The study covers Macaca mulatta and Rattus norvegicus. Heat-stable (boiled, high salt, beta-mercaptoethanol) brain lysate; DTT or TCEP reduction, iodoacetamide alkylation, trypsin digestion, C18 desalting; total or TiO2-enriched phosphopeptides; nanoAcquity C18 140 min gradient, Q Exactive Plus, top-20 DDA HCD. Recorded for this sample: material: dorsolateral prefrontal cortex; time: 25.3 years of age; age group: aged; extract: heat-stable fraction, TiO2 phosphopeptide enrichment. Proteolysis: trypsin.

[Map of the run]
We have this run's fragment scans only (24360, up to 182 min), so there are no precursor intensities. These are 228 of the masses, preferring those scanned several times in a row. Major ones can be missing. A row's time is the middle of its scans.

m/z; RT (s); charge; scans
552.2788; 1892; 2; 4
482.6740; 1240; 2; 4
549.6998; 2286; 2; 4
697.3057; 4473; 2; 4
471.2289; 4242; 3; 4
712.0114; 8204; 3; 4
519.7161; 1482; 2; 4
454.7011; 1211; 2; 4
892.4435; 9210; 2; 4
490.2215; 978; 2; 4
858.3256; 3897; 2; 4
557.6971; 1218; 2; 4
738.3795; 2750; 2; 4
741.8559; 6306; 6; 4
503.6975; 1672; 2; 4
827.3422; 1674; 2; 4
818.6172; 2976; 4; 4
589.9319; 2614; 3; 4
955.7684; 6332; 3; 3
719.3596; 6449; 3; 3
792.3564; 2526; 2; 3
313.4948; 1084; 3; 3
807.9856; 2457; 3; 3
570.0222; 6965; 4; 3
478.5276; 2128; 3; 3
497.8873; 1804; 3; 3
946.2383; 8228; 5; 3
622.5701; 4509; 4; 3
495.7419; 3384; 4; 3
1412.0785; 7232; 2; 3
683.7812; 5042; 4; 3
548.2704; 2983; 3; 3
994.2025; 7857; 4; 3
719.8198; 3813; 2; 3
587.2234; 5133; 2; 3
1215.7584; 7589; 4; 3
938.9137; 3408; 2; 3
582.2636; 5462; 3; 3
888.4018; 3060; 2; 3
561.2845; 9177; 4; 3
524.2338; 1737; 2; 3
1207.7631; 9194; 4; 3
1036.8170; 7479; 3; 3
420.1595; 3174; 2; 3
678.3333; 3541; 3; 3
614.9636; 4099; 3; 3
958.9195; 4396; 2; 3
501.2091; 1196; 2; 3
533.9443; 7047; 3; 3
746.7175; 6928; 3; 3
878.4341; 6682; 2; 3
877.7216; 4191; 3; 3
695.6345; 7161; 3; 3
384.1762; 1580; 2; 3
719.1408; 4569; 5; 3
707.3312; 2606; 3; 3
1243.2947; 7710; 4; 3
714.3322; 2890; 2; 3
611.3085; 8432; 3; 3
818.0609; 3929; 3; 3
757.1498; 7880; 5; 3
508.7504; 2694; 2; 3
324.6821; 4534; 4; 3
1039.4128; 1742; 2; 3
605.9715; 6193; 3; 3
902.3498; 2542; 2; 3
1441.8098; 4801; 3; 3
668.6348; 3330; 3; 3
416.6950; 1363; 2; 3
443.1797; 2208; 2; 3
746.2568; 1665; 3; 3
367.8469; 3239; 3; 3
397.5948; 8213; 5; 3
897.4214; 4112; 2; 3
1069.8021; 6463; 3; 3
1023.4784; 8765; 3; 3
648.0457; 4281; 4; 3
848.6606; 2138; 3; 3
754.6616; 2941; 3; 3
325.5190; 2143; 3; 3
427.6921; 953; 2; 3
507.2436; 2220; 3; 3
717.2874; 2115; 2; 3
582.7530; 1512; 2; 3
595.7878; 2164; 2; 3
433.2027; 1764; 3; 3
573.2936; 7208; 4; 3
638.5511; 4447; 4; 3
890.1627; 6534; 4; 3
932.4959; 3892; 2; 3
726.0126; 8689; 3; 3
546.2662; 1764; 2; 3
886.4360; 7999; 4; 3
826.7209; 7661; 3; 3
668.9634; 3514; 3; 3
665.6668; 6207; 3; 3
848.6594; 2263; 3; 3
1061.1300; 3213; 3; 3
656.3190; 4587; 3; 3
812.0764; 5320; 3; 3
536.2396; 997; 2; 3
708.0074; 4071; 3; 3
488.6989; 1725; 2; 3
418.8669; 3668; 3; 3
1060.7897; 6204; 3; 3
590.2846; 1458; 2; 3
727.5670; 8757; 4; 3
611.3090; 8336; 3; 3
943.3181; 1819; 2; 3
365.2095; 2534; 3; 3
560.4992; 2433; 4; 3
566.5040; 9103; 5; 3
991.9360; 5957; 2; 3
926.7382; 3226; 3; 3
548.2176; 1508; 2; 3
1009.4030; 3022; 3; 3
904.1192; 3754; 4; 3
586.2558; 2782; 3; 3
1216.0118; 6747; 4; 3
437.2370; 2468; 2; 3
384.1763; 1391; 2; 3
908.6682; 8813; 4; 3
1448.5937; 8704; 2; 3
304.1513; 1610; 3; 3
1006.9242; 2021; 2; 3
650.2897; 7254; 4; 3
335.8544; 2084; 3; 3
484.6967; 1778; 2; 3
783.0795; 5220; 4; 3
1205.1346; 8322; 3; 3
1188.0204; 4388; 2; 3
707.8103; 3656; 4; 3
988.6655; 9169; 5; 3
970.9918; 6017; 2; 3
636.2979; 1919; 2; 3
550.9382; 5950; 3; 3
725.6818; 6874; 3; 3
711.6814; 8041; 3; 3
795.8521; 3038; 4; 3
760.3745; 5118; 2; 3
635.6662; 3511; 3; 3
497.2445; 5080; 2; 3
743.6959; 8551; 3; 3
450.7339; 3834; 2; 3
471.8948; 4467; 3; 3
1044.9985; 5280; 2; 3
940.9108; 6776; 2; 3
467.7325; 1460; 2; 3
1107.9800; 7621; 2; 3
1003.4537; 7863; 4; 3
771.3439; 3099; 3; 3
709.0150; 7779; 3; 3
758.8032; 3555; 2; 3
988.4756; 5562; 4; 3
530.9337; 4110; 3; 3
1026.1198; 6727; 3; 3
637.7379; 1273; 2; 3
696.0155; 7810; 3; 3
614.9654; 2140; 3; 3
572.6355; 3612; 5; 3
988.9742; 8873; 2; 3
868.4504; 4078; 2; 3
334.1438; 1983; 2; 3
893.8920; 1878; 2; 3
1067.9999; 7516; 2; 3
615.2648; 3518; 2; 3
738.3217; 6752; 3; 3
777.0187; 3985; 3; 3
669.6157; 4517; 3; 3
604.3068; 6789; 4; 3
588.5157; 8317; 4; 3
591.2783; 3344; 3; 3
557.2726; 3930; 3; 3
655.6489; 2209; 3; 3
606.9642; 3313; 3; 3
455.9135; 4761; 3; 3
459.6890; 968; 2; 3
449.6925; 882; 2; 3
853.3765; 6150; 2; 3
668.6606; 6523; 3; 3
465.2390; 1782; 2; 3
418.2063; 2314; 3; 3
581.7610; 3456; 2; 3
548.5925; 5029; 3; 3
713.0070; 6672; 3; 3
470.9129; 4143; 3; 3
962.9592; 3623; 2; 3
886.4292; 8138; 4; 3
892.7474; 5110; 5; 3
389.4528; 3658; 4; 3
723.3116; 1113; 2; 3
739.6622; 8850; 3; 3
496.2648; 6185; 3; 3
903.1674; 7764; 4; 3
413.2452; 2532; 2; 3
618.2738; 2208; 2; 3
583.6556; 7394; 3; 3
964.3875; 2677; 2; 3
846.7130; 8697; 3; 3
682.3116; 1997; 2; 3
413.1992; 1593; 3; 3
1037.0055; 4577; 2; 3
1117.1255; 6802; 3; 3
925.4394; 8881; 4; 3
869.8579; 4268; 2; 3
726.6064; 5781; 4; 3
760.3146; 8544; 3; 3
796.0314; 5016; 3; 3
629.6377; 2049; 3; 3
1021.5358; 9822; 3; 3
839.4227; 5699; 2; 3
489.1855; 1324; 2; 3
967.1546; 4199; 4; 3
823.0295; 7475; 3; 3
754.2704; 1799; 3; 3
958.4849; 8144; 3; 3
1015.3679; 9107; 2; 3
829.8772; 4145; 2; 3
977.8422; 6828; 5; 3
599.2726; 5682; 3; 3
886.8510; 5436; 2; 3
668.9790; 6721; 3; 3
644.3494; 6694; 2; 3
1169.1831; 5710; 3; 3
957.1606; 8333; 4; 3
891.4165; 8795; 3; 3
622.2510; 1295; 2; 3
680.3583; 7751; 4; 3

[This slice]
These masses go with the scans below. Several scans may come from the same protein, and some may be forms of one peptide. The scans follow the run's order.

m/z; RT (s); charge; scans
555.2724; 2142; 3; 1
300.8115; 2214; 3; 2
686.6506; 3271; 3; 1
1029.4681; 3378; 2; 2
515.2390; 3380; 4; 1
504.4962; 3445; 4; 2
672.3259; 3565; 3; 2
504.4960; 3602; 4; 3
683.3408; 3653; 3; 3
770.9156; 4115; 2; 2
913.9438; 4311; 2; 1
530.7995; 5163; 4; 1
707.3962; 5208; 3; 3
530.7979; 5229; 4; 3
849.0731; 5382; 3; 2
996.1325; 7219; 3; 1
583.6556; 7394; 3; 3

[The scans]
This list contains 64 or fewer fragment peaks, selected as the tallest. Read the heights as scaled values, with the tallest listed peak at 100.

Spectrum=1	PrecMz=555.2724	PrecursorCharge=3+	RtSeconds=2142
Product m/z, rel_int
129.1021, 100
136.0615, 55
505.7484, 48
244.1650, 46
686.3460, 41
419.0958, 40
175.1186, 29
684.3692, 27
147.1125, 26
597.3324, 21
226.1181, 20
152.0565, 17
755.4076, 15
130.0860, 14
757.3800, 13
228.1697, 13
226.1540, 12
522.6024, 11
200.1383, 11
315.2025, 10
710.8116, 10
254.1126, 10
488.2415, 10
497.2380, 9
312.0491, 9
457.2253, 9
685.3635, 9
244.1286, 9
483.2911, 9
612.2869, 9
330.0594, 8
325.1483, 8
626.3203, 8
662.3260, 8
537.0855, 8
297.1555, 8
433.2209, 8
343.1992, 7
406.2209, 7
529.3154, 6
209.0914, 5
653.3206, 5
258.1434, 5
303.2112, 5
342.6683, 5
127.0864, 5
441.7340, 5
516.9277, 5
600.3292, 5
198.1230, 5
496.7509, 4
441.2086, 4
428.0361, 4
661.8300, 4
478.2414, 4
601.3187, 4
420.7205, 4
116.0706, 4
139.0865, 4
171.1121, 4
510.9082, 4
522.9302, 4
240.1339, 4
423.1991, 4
Ion assignments: {"129.1021": "y1-H2O", "130.0860": "y1-NH3", "147.1125": "y1", "226.1181": "int. GPA", "226.1540": "y2-H2O", "228.1697": "b2", "240.1339": "int. PAA", "244.1650": "y2", "297.1555": "int. GPAA", "315.2025": "y3", "406.2209": "b7-H3PO4++", "441.7340": "b8-H3PO4++", "483.2911": "y5", "597.3324": "y7", "626.3203": "b13-H3PO4++", "661.8300": "b14-H3PO4++", "684.3692": "y8", "755.4076": "y9"}
Shortlist:
  KVS[Phospho]KQEEASGGPAAPK (99%)
Protein: Vasodilator stimulated phosphoprotein (VASP, F6Z8F1)

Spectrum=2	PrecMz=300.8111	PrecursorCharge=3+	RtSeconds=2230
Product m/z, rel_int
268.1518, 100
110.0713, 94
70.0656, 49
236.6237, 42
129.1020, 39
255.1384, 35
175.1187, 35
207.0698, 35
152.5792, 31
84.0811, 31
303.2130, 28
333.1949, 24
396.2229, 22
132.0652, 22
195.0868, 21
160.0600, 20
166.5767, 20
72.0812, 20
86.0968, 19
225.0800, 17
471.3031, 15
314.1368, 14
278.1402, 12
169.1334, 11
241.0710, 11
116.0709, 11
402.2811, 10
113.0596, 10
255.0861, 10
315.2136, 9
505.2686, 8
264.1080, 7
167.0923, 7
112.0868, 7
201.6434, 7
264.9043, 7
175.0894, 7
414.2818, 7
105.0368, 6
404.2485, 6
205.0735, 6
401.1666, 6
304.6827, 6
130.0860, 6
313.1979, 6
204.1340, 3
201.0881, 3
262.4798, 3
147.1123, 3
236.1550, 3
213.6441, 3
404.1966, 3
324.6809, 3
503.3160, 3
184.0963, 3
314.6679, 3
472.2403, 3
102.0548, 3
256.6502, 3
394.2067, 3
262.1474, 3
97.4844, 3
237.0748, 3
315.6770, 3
Ion assignments: {"72.0812": "imm. V", "84.0811": "imm. K-NH3", "110.0713": "imm. H", "112.0868": "imm. R-NH3", "166.5767": "b3++", "167.0923": "a2", "175.1187": "y1", "195.0868": "b2", "201.0881": "b4-H3PO4++", "201.6434": "y3++", "236.1550": "y4-H3PO4++", "241.0710": "b4-H2O++", "268.1518": "parent-H3PO4+++", "303.2130": "y2", "304.6827": "y5-H3PO4++", "314.1368": "b3-H2O", "314.6679": "b6-H3PO4++", "333.1949": "y6-H3PO4++", "401.1666": "b4-H3PO4", "402.2811": "y3", "471.3031": "y4-H3PO4"}
Shortlist:
  HGHS[Phospho]VKR (99%)
Protein: Caskin-1 (CASKIN1, F6QHA2)

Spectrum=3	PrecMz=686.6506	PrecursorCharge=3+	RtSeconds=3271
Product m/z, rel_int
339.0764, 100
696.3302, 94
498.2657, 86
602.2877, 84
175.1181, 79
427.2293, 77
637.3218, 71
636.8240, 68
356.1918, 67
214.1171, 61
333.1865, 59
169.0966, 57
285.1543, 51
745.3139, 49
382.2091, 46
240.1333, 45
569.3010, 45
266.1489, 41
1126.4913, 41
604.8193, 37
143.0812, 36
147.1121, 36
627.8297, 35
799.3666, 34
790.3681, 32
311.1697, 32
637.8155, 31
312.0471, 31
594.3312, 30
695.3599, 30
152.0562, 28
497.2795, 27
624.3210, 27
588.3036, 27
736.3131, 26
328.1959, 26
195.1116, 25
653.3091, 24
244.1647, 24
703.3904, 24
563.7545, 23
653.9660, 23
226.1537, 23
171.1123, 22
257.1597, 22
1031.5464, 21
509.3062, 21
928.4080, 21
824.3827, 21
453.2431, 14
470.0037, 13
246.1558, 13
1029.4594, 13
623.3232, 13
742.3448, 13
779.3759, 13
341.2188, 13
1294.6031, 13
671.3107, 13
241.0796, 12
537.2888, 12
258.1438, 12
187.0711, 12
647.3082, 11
Ion assignments: {"143.0812": "b2", "169.0966": "int. AP", "175.1181": "y1", "187.0711": "int. EG", "195.1116": "int. PP", "214.1171": "b3", "240.1333": "int. AAP", "246.1558": "y2", "257.1597": "a4", "266.1489": "int. APP", "285.1543": "b4", "311.1697": "int. AAAP", "328.1959": "a5", "333.1865": "y3", "356.1918": "b5", "427.2293": "b6", "498.2657": "b7", "563.7545": "y12-H3PO4++", "569.3010": "b8", "602.2877": "y6", "671.3107": "y7-H3PO4", "696.3302": "y15-H3PO4++", "736.3131": "y15-H2O++", "742.3448": "y8-H3PO4", "745.3139": "y15++", "799.3666": "y9-H3PO4", "928.4080": "y10-H3PO4", "1029.4594": "y11-H3PO4", "1294.6031": "y14-H3PO4"}
Shortlist:
  AAAAAAAAPPAPTEGAS[Phospho]PGDSAR (99%)
Protein: Caskin-1 (CASKIN1, F6QHA2)

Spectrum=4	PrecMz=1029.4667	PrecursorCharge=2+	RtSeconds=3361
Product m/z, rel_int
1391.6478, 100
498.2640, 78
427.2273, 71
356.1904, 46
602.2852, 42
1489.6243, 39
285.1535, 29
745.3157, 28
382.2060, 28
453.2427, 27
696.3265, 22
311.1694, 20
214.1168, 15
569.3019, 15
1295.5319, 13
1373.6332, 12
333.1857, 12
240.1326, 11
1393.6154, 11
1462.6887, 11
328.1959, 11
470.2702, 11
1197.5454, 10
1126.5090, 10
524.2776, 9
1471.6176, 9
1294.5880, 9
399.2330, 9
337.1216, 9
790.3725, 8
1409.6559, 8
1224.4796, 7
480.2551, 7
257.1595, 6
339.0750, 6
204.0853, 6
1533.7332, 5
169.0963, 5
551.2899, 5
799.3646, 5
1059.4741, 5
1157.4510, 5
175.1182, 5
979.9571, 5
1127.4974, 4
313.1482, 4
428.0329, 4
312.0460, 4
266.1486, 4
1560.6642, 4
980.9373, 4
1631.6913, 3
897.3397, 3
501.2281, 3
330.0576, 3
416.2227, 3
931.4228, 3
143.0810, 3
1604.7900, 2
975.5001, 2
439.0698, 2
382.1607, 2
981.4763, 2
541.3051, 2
The same neutral mass as scan 3, at another charge, but 2 min later. The peaks in common include that scan's b5, b6, b7, b8, y1, y3, y6 and y15++.
Ion assignments: {"143.0810": "b2", "169.0963": "int. AP", "175.1182": "y1", "214.1168": "b3", "240.1326": "int. AAP", "257.1595": "a4", "266.1486": "int. APP", "285.1535": "b4", "311.1694": "int. AAAP", "328.1959": "a5", "333.1857": "y3", "356.1904": "b5", "399.2330": "a6", "427.2273": "b6", "470.2702": "a7", "480.2551": "b7-H2O", "498.2640": "b7", "541.3051": "a8", "551.2899": "b8-H2O", "569.3019": "b8", "602.2852": "y6", "696.3265": "y15-H3PO4++", "745.3157": "y15++", "799.3646": "y9-H3PO4", "897.3397": "y9", "1126.5090": "y12-H3PO4", "1197.5454": "y13-H3PO4", "1224.4796": "y12", "1294.5880": "y14-H3PO4", "1391.6478": "y15-H3PO4", "1462.6887": "y16-H3PO4", "1471.6176": "y15-H2O", "1489.6243": "y15", "1533.7332": "y17-H3PO4", "1560.6642": "y16", "1631.6913": "y17"}
Shortlist:
  AAAAAAAAPPAPTEGAS[Phospho]PGDSAR (99%)
Protein: Caskin-1 (CASKIN1, F6QHA2)

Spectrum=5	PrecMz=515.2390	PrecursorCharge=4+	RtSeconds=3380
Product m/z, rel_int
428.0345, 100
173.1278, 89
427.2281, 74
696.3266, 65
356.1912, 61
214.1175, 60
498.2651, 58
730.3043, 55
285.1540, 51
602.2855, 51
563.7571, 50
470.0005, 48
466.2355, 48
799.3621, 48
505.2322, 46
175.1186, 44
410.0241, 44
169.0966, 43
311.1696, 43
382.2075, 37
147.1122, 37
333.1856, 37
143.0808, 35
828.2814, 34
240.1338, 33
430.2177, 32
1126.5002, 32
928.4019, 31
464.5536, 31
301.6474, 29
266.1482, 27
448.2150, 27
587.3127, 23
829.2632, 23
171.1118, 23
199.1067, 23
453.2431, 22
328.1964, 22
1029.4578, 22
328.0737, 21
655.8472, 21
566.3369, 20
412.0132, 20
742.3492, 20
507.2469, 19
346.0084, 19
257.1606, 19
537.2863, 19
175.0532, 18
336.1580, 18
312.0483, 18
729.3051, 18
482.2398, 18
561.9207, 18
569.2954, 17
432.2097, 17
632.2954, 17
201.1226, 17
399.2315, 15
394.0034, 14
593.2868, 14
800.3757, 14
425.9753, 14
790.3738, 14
The same neutral mass as scan 3, in a different charge state, but 2 min later. Recurring here: scan 3's b4, b5, b6, b7, b8, y1, y3 and y6.
Ion assignments: {"143.0808": "b2", "169.0966": "int. AP", "171.1118": "int. PT-CO", "175.1186": "y1", "199.1067": "int. PT", "214.1175": "b3", "240.1338": "int. AAP", "257.1606": "a4", "266.1482": "int. APP", "285.1540": "b4", "301.6474": "y6++", "311.1696": "int. AAAP", "328.1964": "a5", "333.1856": "y3", "336.1580": "y7-H3PO4++", "356.1912": "b5", "399.2315": "a6", "427.2281": "b6", "448.2150": "y4", "498.2651": "b7", "505.2322": "y5", "563.7571": "y12-H3PO4++", "569.2954": "b8", "593.2868": "int. PPAPTE", "602.2855": "y6", "696.3266": "y15-H3PO4++", "742.3492": "y8-H3PO4", "799.3621": "y9-H3PO4", "928.4019": "y10-H3PO4", "1029.4578": "y11-H3PO4", "1126.5002": "y12-H3PO4"}
Shortlist:
  AAAAAAAAPPAPTEGAS[Phospho]PGDSAR (99%)
Protein: Caskin-1 (CASKIN1, F6QHA2)

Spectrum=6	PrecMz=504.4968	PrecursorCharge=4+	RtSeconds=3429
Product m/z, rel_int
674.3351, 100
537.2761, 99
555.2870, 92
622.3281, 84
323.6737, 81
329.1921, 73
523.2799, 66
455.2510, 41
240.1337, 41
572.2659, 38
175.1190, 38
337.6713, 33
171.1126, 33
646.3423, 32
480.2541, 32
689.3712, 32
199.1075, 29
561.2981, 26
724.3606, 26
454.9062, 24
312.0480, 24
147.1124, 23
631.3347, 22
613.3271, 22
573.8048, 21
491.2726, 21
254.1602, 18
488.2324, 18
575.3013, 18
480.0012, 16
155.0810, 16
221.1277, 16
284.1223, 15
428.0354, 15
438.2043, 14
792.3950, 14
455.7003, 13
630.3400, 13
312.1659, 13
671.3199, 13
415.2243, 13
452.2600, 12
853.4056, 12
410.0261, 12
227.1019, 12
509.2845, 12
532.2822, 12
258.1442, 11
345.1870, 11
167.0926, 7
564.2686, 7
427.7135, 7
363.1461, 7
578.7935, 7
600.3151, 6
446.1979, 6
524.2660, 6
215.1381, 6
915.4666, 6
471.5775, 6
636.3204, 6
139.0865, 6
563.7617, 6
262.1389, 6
Ion assignments: {"155.0810": "int. PG", "171.1126": "int. PT-CO", "175.1190": "y1", "199.1075": "int. PT", "227.1019": "int. PE", "254.1602": "b2", "284.1223": "int. PEG", "312.1659": "y3-NH3", "329.1921": "y3", "337.6713": "b6++", "427.7135": "b8-H2O++", "452.2600": "a4", "480.0012": "parent-H3PO4++++", "480.2541": "b4", "509.2845": "a5", "523.2799": "y10-H3PO4++", "537.2761": "b5", "555.2870": "y5", "572.2659": "y10++", "573.8048": "y11-H3PO4++", "622.3281": "y12-H3PO4++", "646.3423": "a6", "671.3199": "y12++", "674.3351": "b6", "792.3950": "y8-H3PO4"}
Shortlist:
  RPPEGHPTPRPAS[Phospho]PEPGR (95%)
Protein: Caskin-1 (CASKIN1, F6QHA2)

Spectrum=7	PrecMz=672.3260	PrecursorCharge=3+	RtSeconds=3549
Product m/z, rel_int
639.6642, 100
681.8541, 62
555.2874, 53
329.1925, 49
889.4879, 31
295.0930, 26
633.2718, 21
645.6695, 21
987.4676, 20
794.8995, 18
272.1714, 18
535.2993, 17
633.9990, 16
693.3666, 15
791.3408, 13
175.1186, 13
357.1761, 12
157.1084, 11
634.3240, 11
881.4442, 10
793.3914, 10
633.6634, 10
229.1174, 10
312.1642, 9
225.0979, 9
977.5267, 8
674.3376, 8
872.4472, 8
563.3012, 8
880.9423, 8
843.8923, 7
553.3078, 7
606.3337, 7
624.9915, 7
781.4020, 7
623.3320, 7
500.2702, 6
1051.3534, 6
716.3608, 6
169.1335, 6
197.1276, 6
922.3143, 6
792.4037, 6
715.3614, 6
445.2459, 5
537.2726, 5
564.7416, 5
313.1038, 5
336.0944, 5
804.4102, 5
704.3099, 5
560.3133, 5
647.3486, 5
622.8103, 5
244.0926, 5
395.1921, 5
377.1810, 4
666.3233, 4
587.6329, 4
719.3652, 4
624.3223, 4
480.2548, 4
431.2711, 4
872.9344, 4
Same neutral mass as scan 6, in a different charge state, but 2 min later. Recurring here: that scan's b4, b5, b6, y1, y3 and y5.
Ion assignments: {"157.1084": "y1-H2O", "175.1186": "y1", "312.1642": "y3-NH3", "329.1925": "y3", "336.0944": "int. PAS[Phospho]", "480.2548": "b4", "537.2726": "b5", "555.2874": "y5", "563.3012": "b10++", "639.6642": "parent-H3PO4+++", "647.3486": "b12++", "666.3233": "parent-H2O+++", "674.3376": "b6", "681.8541": "b13-H3PO4++", "719.3652": "y14-H3PO4++", "792.4037": "y8-H3PO4", "794.8995": "b15-H3PO4++", "843.8923": "b15++", "872.4472": "b8", "880.9423": "y17-H3PO4++", "881.4442": "y17-H3PO4++ 13C"}
Shortlist:
  RPPEGHPTPRPAS[Phospho]PEPGR (99%)
Protein: Caskin-1 (CASKIN1, F6QHA2)

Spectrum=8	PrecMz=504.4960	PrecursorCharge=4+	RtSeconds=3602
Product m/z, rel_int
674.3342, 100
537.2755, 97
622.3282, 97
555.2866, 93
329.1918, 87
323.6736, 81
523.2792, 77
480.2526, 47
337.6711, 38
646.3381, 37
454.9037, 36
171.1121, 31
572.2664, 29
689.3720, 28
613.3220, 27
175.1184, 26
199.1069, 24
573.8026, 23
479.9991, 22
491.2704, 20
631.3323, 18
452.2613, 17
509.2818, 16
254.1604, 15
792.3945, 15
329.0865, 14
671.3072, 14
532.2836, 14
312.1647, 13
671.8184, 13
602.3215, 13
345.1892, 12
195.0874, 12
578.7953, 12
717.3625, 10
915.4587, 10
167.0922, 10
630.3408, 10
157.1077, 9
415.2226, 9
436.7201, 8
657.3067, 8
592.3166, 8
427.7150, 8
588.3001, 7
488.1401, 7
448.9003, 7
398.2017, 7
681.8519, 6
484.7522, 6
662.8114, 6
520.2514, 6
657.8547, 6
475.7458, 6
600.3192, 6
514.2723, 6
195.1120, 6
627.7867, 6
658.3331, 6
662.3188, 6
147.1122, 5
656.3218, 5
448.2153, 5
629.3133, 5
Same neutral mass as scan 7, in a different charge state. Shared peaks include scan 7's b4, b5, b6, y1, y3 and y5.
Ion assignments: {"157.1077": "y1-H2O", "167.0922": "int. GH-CO", "171.1121": "int. PT-CO", "175.1184": "y1", "195.0874": "int. GH", "195.1120": "int. PP", "199.1069": "int. PT", "254.1604": "b2", "312.1647": "y3-NH3", "329.1918": "y3", "337.6711": "b6++", "427.7150": "b8-H2O++", "436.7201": "b8++", "452.2613": "a4", "479.9991": "parent-H3PO4++++", "480.2526": "b4", "509.2818": "a5", "520.2514": "b5-NH3", "523.2792": "y10-H3PO4++", "537.2755": "b5", "555.2866": "y5", "572.2664": "y10++", "573.8026": "y11-H3PO4++", "622.3282": "y12-H3PO4++", "646.3381": "a6", "656.3218": "b6-H2O", "657.3067": "b6-NH3", "674.3342": "b6", "681.8519": "b13-H3PO4++", "792.3945": "y8-H3PO4"}
Shortlist:
  RPPEGHPTPRPAS[Phospho]PEPGR (98%)
Protein: Caskin-1 (CASKIN1, F6QHA2)

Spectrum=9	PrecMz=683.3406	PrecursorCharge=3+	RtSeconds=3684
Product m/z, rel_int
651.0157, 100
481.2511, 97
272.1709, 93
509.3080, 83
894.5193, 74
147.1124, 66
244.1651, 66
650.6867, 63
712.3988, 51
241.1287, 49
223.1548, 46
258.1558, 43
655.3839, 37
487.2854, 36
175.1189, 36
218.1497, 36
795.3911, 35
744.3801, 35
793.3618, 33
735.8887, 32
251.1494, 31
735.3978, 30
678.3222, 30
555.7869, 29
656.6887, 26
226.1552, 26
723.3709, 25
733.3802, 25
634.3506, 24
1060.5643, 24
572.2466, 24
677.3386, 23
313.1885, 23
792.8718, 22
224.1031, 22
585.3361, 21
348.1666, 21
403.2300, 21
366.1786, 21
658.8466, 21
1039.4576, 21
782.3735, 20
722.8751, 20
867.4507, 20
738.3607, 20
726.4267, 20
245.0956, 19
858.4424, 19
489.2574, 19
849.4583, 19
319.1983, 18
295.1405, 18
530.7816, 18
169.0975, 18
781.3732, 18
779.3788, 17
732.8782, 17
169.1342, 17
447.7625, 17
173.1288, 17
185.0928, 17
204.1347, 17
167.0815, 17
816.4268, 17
Ion assignments: {"147.1124": "y1", "218.1497": "y2", "241.1287": "b2-NH3", "258.1558": "b2", "313.1885": "int. QAL", "319.1983": "y3", "481.2511": "b5-H3PO4", "487.2854": "y5", "530.7816": "y12++", "650.6867": "parent-H3PO4+++", "651.0157": "parent-H3PO4+++ 13C", "655.3839": "y7", "677.3386": "parent-H2O+++", "712.3988": "y8", "735.3978": "y16++", "781.3732": "b16++", "816.4268": "b18-H3PO4++", "849.4583": "y9", "1060.5643": "y12"}
Shortlist:
  TRPGS[Phospho]PQALGGPHGPAPATAK (98%)
Protein: Caskin-1 (CASKIN1, F6QHA2)

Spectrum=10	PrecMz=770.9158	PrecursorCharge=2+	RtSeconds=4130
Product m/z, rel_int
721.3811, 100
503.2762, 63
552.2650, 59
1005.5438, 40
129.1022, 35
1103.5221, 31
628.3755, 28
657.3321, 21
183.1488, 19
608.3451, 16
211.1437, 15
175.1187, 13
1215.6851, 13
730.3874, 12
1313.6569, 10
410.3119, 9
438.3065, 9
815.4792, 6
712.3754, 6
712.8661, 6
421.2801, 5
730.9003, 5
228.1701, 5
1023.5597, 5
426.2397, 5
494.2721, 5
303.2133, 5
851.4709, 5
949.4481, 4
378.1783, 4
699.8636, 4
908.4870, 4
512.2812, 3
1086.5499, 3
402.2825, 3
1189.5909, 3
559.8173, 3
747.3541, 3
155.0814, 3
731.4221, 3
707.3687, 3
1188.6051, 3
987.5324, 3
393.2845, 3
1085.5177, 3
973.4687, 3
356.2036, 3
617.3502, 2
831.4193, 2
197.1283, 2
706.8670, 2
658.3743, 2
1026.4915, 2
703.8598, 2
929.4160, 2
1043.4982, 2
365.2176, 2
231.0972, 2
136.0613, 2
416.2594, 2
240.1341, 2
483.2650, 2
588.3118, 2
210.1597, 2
Ion assignments: {"155.0814": "int. PG", "175.1187": "y1", "197.1283": "int. VP", "210.1597": "b2-H2O", "211.1437": "b2-NH3", "228.1701": "b2", "303.2133": "y2", "365.2176": "b8-NH3++", "402.2825": "y3", "410.3119": "a4", "421.2801": "b4-NH3", "426.2397": "y8-H3PO4++", "438.3065": "b4", "503.2762": "y10-H3PO4++", "552.2650": "y10++", "559.8173": "y11-H3PO4++", "608.3451": "y12-H3PO4++", "628.3755": "y5", "657.3321": "y12++", "706.8670": "y13++", "707.3687": "y13++ 13C", "815.4792": "b9-H3PO4", "851.4709": "y8-H3PO4", "908.4870": "y9-H3PO4", "949.4481": "y8", "1005.5438": "y10-H3PO4", "1085.5177": "y10-H2O", "1103.5221": "y10", "1215.6851": "y12-H3PO4", "1313.6569": "y12"}
Shortlist:
  KVPLPGPGS[Phospho]PEVKR (99%)
Protein: Caskin-1 (CASKIN1, F6QHA2)

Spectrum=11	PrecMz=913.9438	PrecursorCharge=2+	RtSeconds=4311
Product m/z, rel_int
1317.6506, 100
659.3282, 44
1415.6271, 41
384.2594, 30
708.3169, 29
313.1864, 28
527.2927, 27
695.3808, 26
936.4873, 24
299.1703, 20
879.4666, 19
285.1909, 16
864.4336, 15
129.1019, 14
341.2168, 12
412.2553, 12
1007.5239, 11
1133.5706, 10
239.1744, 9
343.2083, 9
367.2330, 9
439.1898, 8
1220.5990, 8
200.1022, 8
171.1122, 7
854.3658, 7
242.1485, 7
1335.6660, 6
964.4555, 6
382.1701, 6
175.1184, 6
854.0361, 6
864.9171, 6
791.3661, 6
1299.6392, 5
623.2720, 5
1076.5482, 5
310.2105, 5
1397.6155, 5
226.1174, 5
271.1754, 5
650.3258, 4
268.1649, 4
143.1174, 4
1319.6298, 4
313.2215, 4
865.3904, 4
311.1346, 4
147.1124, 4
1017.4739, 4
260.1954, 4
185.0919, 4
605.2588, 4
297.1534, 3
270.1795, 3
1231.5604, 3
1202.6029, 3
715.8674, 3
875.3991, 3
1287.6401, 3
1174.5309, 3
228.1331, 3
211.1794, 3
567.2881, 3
Ion assignments: {"143.1174": "a2", "171.1122": "b2", "175.1184": "y1", "185.0919": "int. PS", "200.1022": "int. AAG", "226.1174": "int. AGP", "242.1485": "b3", "268.1649": "int. GLP", "271.1754": "a4", "299.1703": "b4", "313.1864": "int. AAGL", "343.2083": "y3", "384.2594": "a5", "412.2553": "b5", "527.2927": "y5", "567.2881": "y13-H3PO4++", "659.3282": "y15-H3PO4++", "695.3808": "y7", "708.3169": "y15++", "715.8674": "y16-H3PO4++", "879.4666": "y9", "936.4873": "y10", "1007.5239": "y11", "1076.5482": "y12-H3PO4", "1133.5706": "y13-H3PO4", "1174.5309": "y12", "1202.6029": "b15-H3PO4", "1220.5990": "y14-H3PO4", "1317.6506": "y15-H3PO4", "1397.6155": "y15-H2O", "1415.6271": "y15"}
Shortlist:
  VAAGLPSGS[Phospho]AGPSPAPSPAR (99%)
Protein: Caskin-1 (CASKIN1, F6QHA2)

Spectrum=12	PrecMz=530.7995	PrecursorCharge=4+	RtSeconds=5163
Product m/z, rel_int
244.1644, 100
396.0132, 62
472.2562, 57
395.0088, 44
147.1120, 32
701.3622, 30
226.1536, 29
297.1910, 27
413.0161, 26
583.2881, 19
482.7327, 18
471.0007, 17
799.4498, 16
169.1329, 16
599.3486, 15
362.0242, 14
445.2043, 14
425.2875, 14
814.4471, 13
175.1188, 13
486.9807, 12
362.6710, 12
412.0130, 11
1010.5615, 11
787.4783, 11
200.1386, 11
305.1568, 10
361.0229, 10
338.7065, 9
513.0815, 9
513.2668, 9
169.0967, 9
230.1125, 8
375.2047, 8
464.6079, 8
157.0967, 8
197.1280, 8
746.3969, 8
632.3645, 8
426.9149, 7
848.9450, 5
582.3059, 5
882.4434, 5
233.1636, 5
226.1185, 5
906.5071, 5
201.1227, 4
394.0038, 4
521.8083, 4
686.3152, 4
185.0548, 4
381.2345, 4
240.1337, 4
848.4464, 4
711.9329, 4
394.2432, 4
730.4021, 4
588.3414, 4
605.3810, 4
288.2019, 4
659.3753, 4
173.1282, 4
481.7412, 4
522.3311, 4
Ion assignments: {"147.1120": "y1", "169.0967": "int. PA", "169.1329": "int. PV-CO", "197.1280": "int. PV", "200.1386": "int. AK", "226.1185": "int. QP", "226.1536": "b2", "230.1125": "int. TQ", "244.1644": "y2", "297.1910": "b3", "375.2047": "y3", "394.2432": "b8-H3PO4++", "425.2875": "b4", "472.2562": "y4", "583.2881": "y5-NH3", "701.3622": "y6", "787.4783": "b8-H3PO4", "799.4498": "y15-H3PO4++", "814.4471": "y7", "848.4464": "y15++", "848.9450": "y15++ 13C", "1010.5615": "y9"}
Shortlist:
  KPAKPPVS[Phospho]PKPVLTQPMPK (99%)
Protein: Caskin-1 (CASKIN1, F6QHA2)

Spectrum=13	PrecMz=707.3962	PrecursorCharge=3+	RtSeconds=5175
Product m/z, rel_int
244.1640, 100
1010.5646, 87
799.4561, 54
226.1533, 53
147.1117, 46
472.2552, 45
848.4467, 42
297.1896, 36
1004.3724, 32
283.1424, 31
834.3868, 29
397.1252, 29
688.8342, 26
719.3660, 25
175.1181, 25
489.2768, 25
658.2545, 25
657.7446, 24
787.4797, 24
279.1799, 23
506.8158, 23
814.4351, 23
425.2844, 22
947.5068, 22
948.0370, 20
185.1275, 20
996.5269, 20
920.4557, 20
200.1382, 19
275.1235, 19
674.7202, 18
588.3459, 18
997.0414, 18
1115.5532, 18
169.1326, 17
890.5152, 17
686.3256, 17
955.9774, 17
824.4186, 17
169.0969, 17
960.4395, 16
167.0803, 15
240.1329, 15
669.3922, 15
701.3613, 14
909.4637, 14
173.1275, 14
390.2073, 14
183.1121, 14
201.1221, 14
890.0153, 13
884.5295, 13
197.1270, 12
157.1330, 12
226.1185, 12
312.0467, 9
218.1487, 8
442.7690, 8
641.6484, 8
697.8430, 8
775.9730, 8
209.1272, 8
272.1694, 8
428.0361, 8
The same neutral mass as scan 12, at another charge and at about the same time. Recurring here: scan 12's b4, y1, y2, y4, y6, y7, y9 and y15++.
Ion assignments: {"147.1117": "y1", "169.0969": "int. PA", "169.1326": "int. PV-CO", "197.1270": "int. PV", "200.1382": "int. AK", "209.1272": "b2-NH3", "226.1185": "int. QP", "226.1533": "b2", "244.1640": "y2", "279.1799": "b3-H2O", "297.1896": "b3", "425.2844": "b4", "442.7690": "b9-H3PO4++", "472.2552": "y4", "506.8158": "b10-H3PO4++", "686.3256": "int. PPVS[Phospho]PK", "701.3613": "y6", "775.9730": "b15-H3PO4++", "787.4797": "b8-H3PO4", "799.4561": "y15-H3PO4++", "814.4351": "y7", "848.4467": "y15++", "884.5295": "b9-H3PO4", "890.0153": "b17-H3PO4++", "890.5152": "b17-H3PO4++ 13C", "996.5269": "y18++", "1010.5646": "y9"}
Shortlist:
  KPAKPPVS[Phospho]PKPVLTQPMPK (99%)
Protein: Caskin-1 (CASKIN1, F6QHA2)

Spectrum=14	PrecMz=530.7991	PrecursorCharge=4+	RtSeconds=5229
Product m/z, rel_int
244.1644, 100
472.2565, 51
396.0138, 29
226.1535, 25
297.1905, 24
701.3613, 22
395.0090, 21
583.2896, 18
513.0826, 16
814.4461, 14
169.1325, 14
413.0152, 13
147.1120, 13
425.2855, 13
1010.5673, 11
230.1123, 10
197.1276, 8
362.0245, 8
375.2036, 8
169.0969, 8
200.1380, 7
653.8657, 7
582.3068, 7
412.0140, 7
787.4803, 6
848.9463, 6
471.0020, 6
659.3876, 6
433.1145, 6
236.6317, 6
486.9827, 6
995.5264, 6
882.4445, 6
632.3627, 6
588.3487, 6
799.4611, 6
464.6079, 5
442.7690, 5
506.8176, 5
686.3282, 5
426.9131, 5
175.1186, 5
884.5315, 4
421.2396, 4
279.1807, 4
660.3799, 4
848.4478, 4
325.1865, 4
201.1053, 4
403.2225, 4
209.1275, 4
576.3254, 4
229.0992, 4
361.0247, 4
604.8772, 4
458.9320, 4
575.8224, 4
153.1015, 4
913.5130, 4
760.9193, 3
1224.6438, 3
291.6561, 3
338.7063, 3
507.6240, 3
The same neutral mass as scan 13, at another charge. The peaks in common include that scan's b4, y1, y2, y4, y6, y7, y9 and y15++.
Ion assignments: {"147.1120": "y1", "169.0969": "int. PA", "169.1325": "int. PV-CO", "197.1276": "int. PV", "200.1380": "int. AK", "201.1053": "int. PM-CO", "209.1275": "b2-NH3", "226.1535": "b2", "229.0992": "int. PM", "230.1123": "int. TQ", "236.6317": "y4++", "244.1644": "y2", "279.1807": "b3-H2O", "297.1905": "b3", "375.2036": "y3", "403.2225": "b11+++", "425.2855": "b4", "442.7690": "b9-H3PO4++", "472.2565": "y4", "506.8176": "b10-H3PO4++", "507.6240": "b14+++", "583.2896": "y5-NH3", "604.8772": "b12-H3PO4++", "653.8657": "b12++", "686.3282": "int. PPVS[Phospho]PK", "701.3613": "y6", "787.4803": "b8-H3PO4", "799.4611": "y15-H3PO4++", "814.4461": "y7", "848.4478": "y15++", "848.9463": "y15++ 13C", "884.5315": "b9-H3PO4", "913.5130": "y8", "1010.5673": "y9"}
Shortlist:
  KPAKPPVS[Phospho]PKPVLTQPMPK (99%)
Protein: Caskin-1 (CASKIN1, F6QHA2)

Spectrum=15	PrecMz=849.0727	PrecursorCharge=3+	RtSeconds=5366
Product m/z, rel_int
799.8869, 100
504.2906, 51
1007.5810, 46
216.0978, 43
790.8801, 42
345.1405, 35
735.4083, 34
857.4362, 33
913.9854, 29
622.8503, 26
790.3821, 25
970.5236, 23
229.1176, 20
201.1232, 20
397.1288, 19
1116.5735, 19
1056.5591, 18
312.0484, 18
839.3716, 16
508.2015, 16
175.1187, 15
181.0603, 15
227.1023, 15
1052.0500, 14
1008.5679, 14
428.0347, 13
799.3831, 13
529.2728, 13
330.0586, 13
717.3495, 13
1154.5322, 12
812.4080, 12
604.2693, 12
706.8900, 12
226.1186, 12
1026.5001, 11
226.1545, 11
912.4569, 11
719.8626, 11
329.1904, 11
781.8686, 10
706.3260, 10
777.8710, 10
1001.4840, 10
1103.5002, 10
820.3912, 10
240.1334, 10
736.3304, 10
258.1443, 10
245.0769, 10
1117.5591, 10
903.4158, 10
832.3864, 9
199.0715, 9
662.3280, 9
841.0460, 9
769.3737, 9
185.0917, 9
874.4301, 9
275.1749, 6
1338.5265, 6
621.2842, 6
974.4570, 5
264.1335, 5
Ion assignments: {"175.1187": "y1", "199.0715": "b2-NH3", "201.1232": "int. LD-CO", "216.0978": "b2", "226.1186": "int. GPA", "226.1545": "int. PK", "229.1176": "int. LD", "240.1334": "int. KE-H2O", "245.0769": "int. DE", "258.1443": "int. KE", "329.1904": "y3", "345.1405": "b3", "504.2906": "y9++", "508.2015": "b4", "604.2693": "b5-NH3", "621.2842": "b5", "622.8503": "y12-H3PO4++", "706.8900": "y14-H3PO4++", "717.3495": "b6-NH3", "735.4083": "y15-H3PO4++", "857.4362": "y17-H3PO4++", "913.9854": "y18-H3PO4++", "970.5236": "y19-H3PO4++", "1007.5810": "y9", "1052.0500": "y20-H3PO4++", "1116.5735": "y21-H3PO4++"}
Shortlist:
  SQEYLLDEGPAPGT[Phospho]PPKEARPGR (99%)
Protein: Caskin-1 (CASKIN1, F6QHA2)

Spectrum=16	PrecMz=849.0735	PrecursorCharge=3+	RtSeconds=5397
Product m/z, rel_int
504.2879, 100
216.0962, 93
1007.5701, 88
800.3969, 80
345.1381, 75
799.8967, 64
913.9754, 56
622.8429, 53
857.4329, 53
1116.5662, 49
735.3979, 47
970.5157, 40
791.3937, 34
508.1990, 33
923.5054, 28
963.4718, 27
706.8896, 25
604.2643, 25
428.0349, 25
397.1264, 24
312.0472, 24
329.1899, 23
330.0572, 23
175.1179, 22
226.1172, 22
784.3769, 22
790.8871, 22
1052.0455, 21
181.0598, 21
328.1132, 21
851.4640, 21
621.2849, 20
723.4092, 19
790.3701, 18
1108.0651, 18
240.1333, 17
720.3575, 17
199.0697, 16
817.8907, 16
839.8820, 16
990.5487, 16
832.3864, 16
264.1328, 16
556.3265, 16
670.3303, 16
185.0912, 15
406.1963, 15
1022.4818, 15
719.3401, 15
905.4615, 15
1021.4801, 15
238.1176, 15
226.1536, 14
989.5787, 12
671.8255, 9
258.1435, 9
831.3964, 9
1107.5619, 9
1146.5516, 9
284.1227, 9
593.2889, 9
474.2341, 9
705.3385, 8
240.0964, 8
Same precursor as scan 15. The peaks in common include scan 15's b2, b3, b4, b5, y1, y3, y9 and y9++.
Ion assignments: {"175.1179": "y1", "199.0697": "b2-NH3", "216.0962": "b2", "226.1172": "int. GPA", "226.1536": "int. PK", "240.1333": "int. KE-H2O", "258.1435": "int. KE", "284.1227": "int. EGP", "328.1132": "b3-NH3", "329.1899": "y3", "345.1381": "b3", "406.1963": "int. EYL", "504.2879": "y9++", "508.1990": "b4", "556.3265": "y5", "593.2889": "a5", "604.2643": "b5-NH3", "621.2849": "b5", "622.8429": "y12-H3PO4++", "671.8255": "y12++", "706.8896": "y14-H3PO4++", "735.3979": "y15-H3PO4++", "784.3769": "y15++", "857.4329": "y17-H3PO4++", "913.9754": "y18-H3PO4++", "970.5157": "y19-H3PO4++", "990.5487": "y9-NH3", "1007.5701": "y9", "1052.0455": "y20-H3PO4++", "1116.5662": "y21-H3PO4++"}
Shortlist:
  SQEYLLDEGPAPGT[Phospho]PPKEARPGR (99%)
Protein: Caskin-1 (CASKIN1, F6QHA2)

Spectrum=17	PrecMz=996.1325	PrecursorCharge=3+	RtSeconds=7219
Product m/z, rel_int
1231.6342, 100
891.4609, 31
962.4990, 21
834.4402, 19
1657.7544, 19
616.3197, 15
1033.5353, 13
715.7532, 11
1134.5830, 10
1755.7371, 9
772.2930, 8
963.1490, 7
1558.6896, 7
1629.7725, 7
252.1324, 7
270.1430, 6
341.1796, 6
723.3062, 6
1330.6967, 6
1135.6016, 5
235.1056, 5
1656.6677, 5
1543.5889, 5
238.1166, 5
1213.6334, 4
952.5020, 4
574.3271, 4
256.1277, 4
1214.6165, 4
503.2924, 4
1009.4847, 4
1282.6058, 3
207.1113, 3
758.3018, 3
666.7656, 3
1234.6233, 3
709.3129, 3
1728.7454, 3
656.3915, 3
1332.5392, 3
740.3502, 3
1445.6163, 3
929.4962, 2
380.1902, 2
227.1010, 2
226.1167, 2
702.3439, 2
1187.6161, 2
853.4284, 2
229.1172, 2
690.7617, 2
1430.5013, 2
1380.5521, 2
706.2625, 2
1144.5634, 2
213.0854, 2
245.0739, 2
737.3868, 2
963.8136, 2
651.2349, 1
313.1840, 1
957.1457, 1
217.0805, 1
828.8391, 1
Ion assignments: {"207.1113": "a2", "217.0805": "int. SE", "226.1167": "int. AGP", "227.1010": "int. EP", "235.1056": "b2", "245.0739": "int. DE", "252.1324": "int. PTA-H2O", "270.1430": "int. PTA", "341.1796": "int. PTAA", "503.2924": "y4", "574.3271": "y5", "616.3197": "y12++", "651.2349": "b11++", "666.7656": "b12-H3PO4++", "706.2625": "b7-H3PO4", "715.7532": "b12++", "723.3062": "b13-H3PO4++", "737.3868": "y6", "740.3502": "int. PERDEL", "772.2930": "b13++", "828.8391": "b14++", "834.4402": "y7", "891.4609": "y8", "962.4990": "y9", "1033.5353": "y10", "1134.5830": "y11", "1213.6334": "y12-H2O", "1214.6165": "y12-NH3", "1231.6342": "y12", "1330.6967": "y13", "1430.5013": "b12", "1445.6163": "b13-H3PO4", "1543.5889": "b13", "1558.6896": "b14-H3PO4", "1656.6677": "b14", "1657.7544": "b15-H3PO4", "1755.7371": "b15"}
Shortlist:
  YAAS[Phospho]DSEPERDELLVPTAAGPYATVQR (55%)
  YAASDS[Phospho]EPERDELLVPTAAGPYATVQR (40%)
The fragments leave the site open.
Protein: Caskin-1 (CASKIN1, F6QHA2)

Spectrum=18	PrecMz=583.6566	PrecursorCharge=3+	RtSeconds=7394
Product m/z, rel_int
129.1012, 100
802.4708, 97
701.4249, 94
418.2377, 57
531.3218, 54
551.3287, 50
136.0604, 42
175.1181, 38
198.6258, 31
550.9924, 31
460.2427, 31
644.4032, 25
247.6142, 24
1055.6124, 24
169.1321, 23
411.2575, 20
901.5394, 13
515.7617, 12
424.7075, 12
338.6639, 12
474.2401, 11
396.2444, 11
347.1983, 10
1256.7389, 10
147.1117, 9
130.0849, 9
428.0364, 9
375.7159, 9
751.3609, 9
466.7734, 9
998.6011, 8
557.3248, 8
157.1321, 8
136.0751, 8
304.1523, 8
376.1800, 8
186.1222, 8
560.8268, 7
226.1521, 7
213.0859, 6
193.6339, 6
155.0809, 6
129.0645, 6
Ion assignments: {"155.0809": "int. GP", "175.1181": "y1", "198.6258": "b3-H3PO4++", "247.6142": "b3++", "304.1523": "b4++", "338.6639": "b5-H2O++", "347.1983": "y3", "375.7159": "b7-H3PO4++", "376.1800": "b6++", "396.2444": "b3-H3PO4", "418.2377": "y4", "424.7075": "b7++", "474.2401": "b8++", "515.7617": "b9-H2O++", "531.3218": "y5", "550.9924": "parent-H3PO4+++", "551.3287": "parent-H3PO4+++ 13C", "560.8268": "b11-H3PO4++", "644.4032": "y6", "701.4249": "y7", "751.3609": "b6", "802.4708": "y8", "901.5394": "y9", "998.6011": "y10", "1055.6124": "y11"}
Shortlist:
  RRT[Phospho]LSGPVTGLLATAR (98%)
Protein: Caskin-1 (CASKIN1, F6QHA2)

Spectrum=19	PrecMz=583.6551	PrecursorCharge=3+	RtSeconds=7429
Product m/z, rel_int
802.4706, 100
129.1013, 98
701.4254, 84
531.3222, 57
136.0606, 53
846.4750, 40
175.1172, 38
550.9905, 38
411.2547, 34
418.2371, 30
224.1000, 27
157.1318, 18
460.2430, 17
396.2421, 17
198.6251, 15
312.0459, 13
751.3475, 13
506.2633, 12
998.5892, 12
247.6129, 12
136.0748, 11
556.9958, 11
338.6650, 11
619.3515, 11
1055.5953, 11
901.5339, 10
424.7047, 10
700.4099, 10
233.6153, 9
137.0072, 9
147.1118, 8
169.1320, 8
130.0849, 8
The same precursor as scan 18. Recurring here: scan 18's b7++, y1, y4, y5, y7, y8, y9 and y10.
Ion assignments: {"175.1172": "y1", "198.6251": "b3-H3PO4++", "247.6129": "b3++", "338.6650": "b5-H2O++", "396.2421": "b3-H3PO4", "418.2371": "y4", "424.7047": "b7++", "531.3222": "y5", "550.9905": "parent-H3PO4+++", "701.4254": "y7", "751.3475": "b6", "802.4706": "y8", "901.5339": "y9", "998.5892": "y10"}
Shortlist:
  RRT[Phospho]LSGPVTGLLATAR (95%)
Protein: Caskin-1 (CASKIN1, F6QHA2)

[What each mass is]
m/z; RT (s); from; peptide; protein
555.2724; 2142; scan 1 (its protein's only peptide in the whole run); KVS[Phospho]KQEEASGGPAAPK; VASP (rests on one peptide)
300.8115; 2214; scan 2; HGHS[Phospho]VKR; CASKIN1
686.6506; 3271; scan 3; AAAAAAAAPPAPTEGAS[Phospho]PGDSAR; CASKIN1
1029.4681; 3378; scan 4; AAAAAAAAPPAPTEGAS[Phospho]PGDSAR; CASKIN1
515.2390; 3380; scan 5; AAAAAAAAPPAPTEGAS[Phospho]PGDSAR; CASKIN1
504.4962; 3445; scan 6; RPPEGHPTPRPAS[Phospho]PEPGR; CASKIN1
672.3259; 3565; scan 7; RPPEGHPTPRPAS[Phospho]PEPGR; CASKIN1
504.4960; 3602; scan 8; RPPEGHPTPRPAS[Phospho]PEPGR; CASKIN1
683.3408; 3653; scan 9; TRPGS[Phospho]PQALGGPHGPAPATAK; CASKIN1
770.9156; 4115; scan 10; KVPLPGPGS[Phospho]PEVKR; CASKIN1
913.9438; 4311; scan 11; VAAGLPSGS[Phospho]AGPSPAPSPAR; CASKIN1
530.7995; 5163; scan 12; KPAKPPVS[Phospho]PKPVLTQPMPK; CASKIN1
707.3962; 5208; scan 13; KPAKPPVS[Phospho]PKPVLTQPMPK; CASKIN1
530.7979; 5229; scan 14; KPAKPPVS[Phospho]PKPVLTQPMPK; CASKIN1
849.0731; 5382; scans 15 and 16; SQEYLLDEGPAPGT[Phospho]PPKEARPGR; CASKIN1
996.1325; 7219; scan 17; YAAS[Phospho]DSEPERDELLVPTAAGPYATVQR (site uncertain); CASKIN1
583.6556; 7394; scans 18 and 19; RRT[Phospho]LSGPVTGLLATAR; CASKIN1

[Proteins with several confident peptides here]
- Scans 2, 3, 4, 5, 6, 7, 8, 9, 10, 11, 12, 13, 14, 15, 16, 17, 18 and 19: 10 peptides of Caskin-1 (CASKIN1, F6QHA2). These scans cover residues 724-753, 783-803, 886-912, 1022-1039, 1063-1078, 1220-1238, 1249-1262, 1286-1305 and 1345-1367 of its 1428 residues.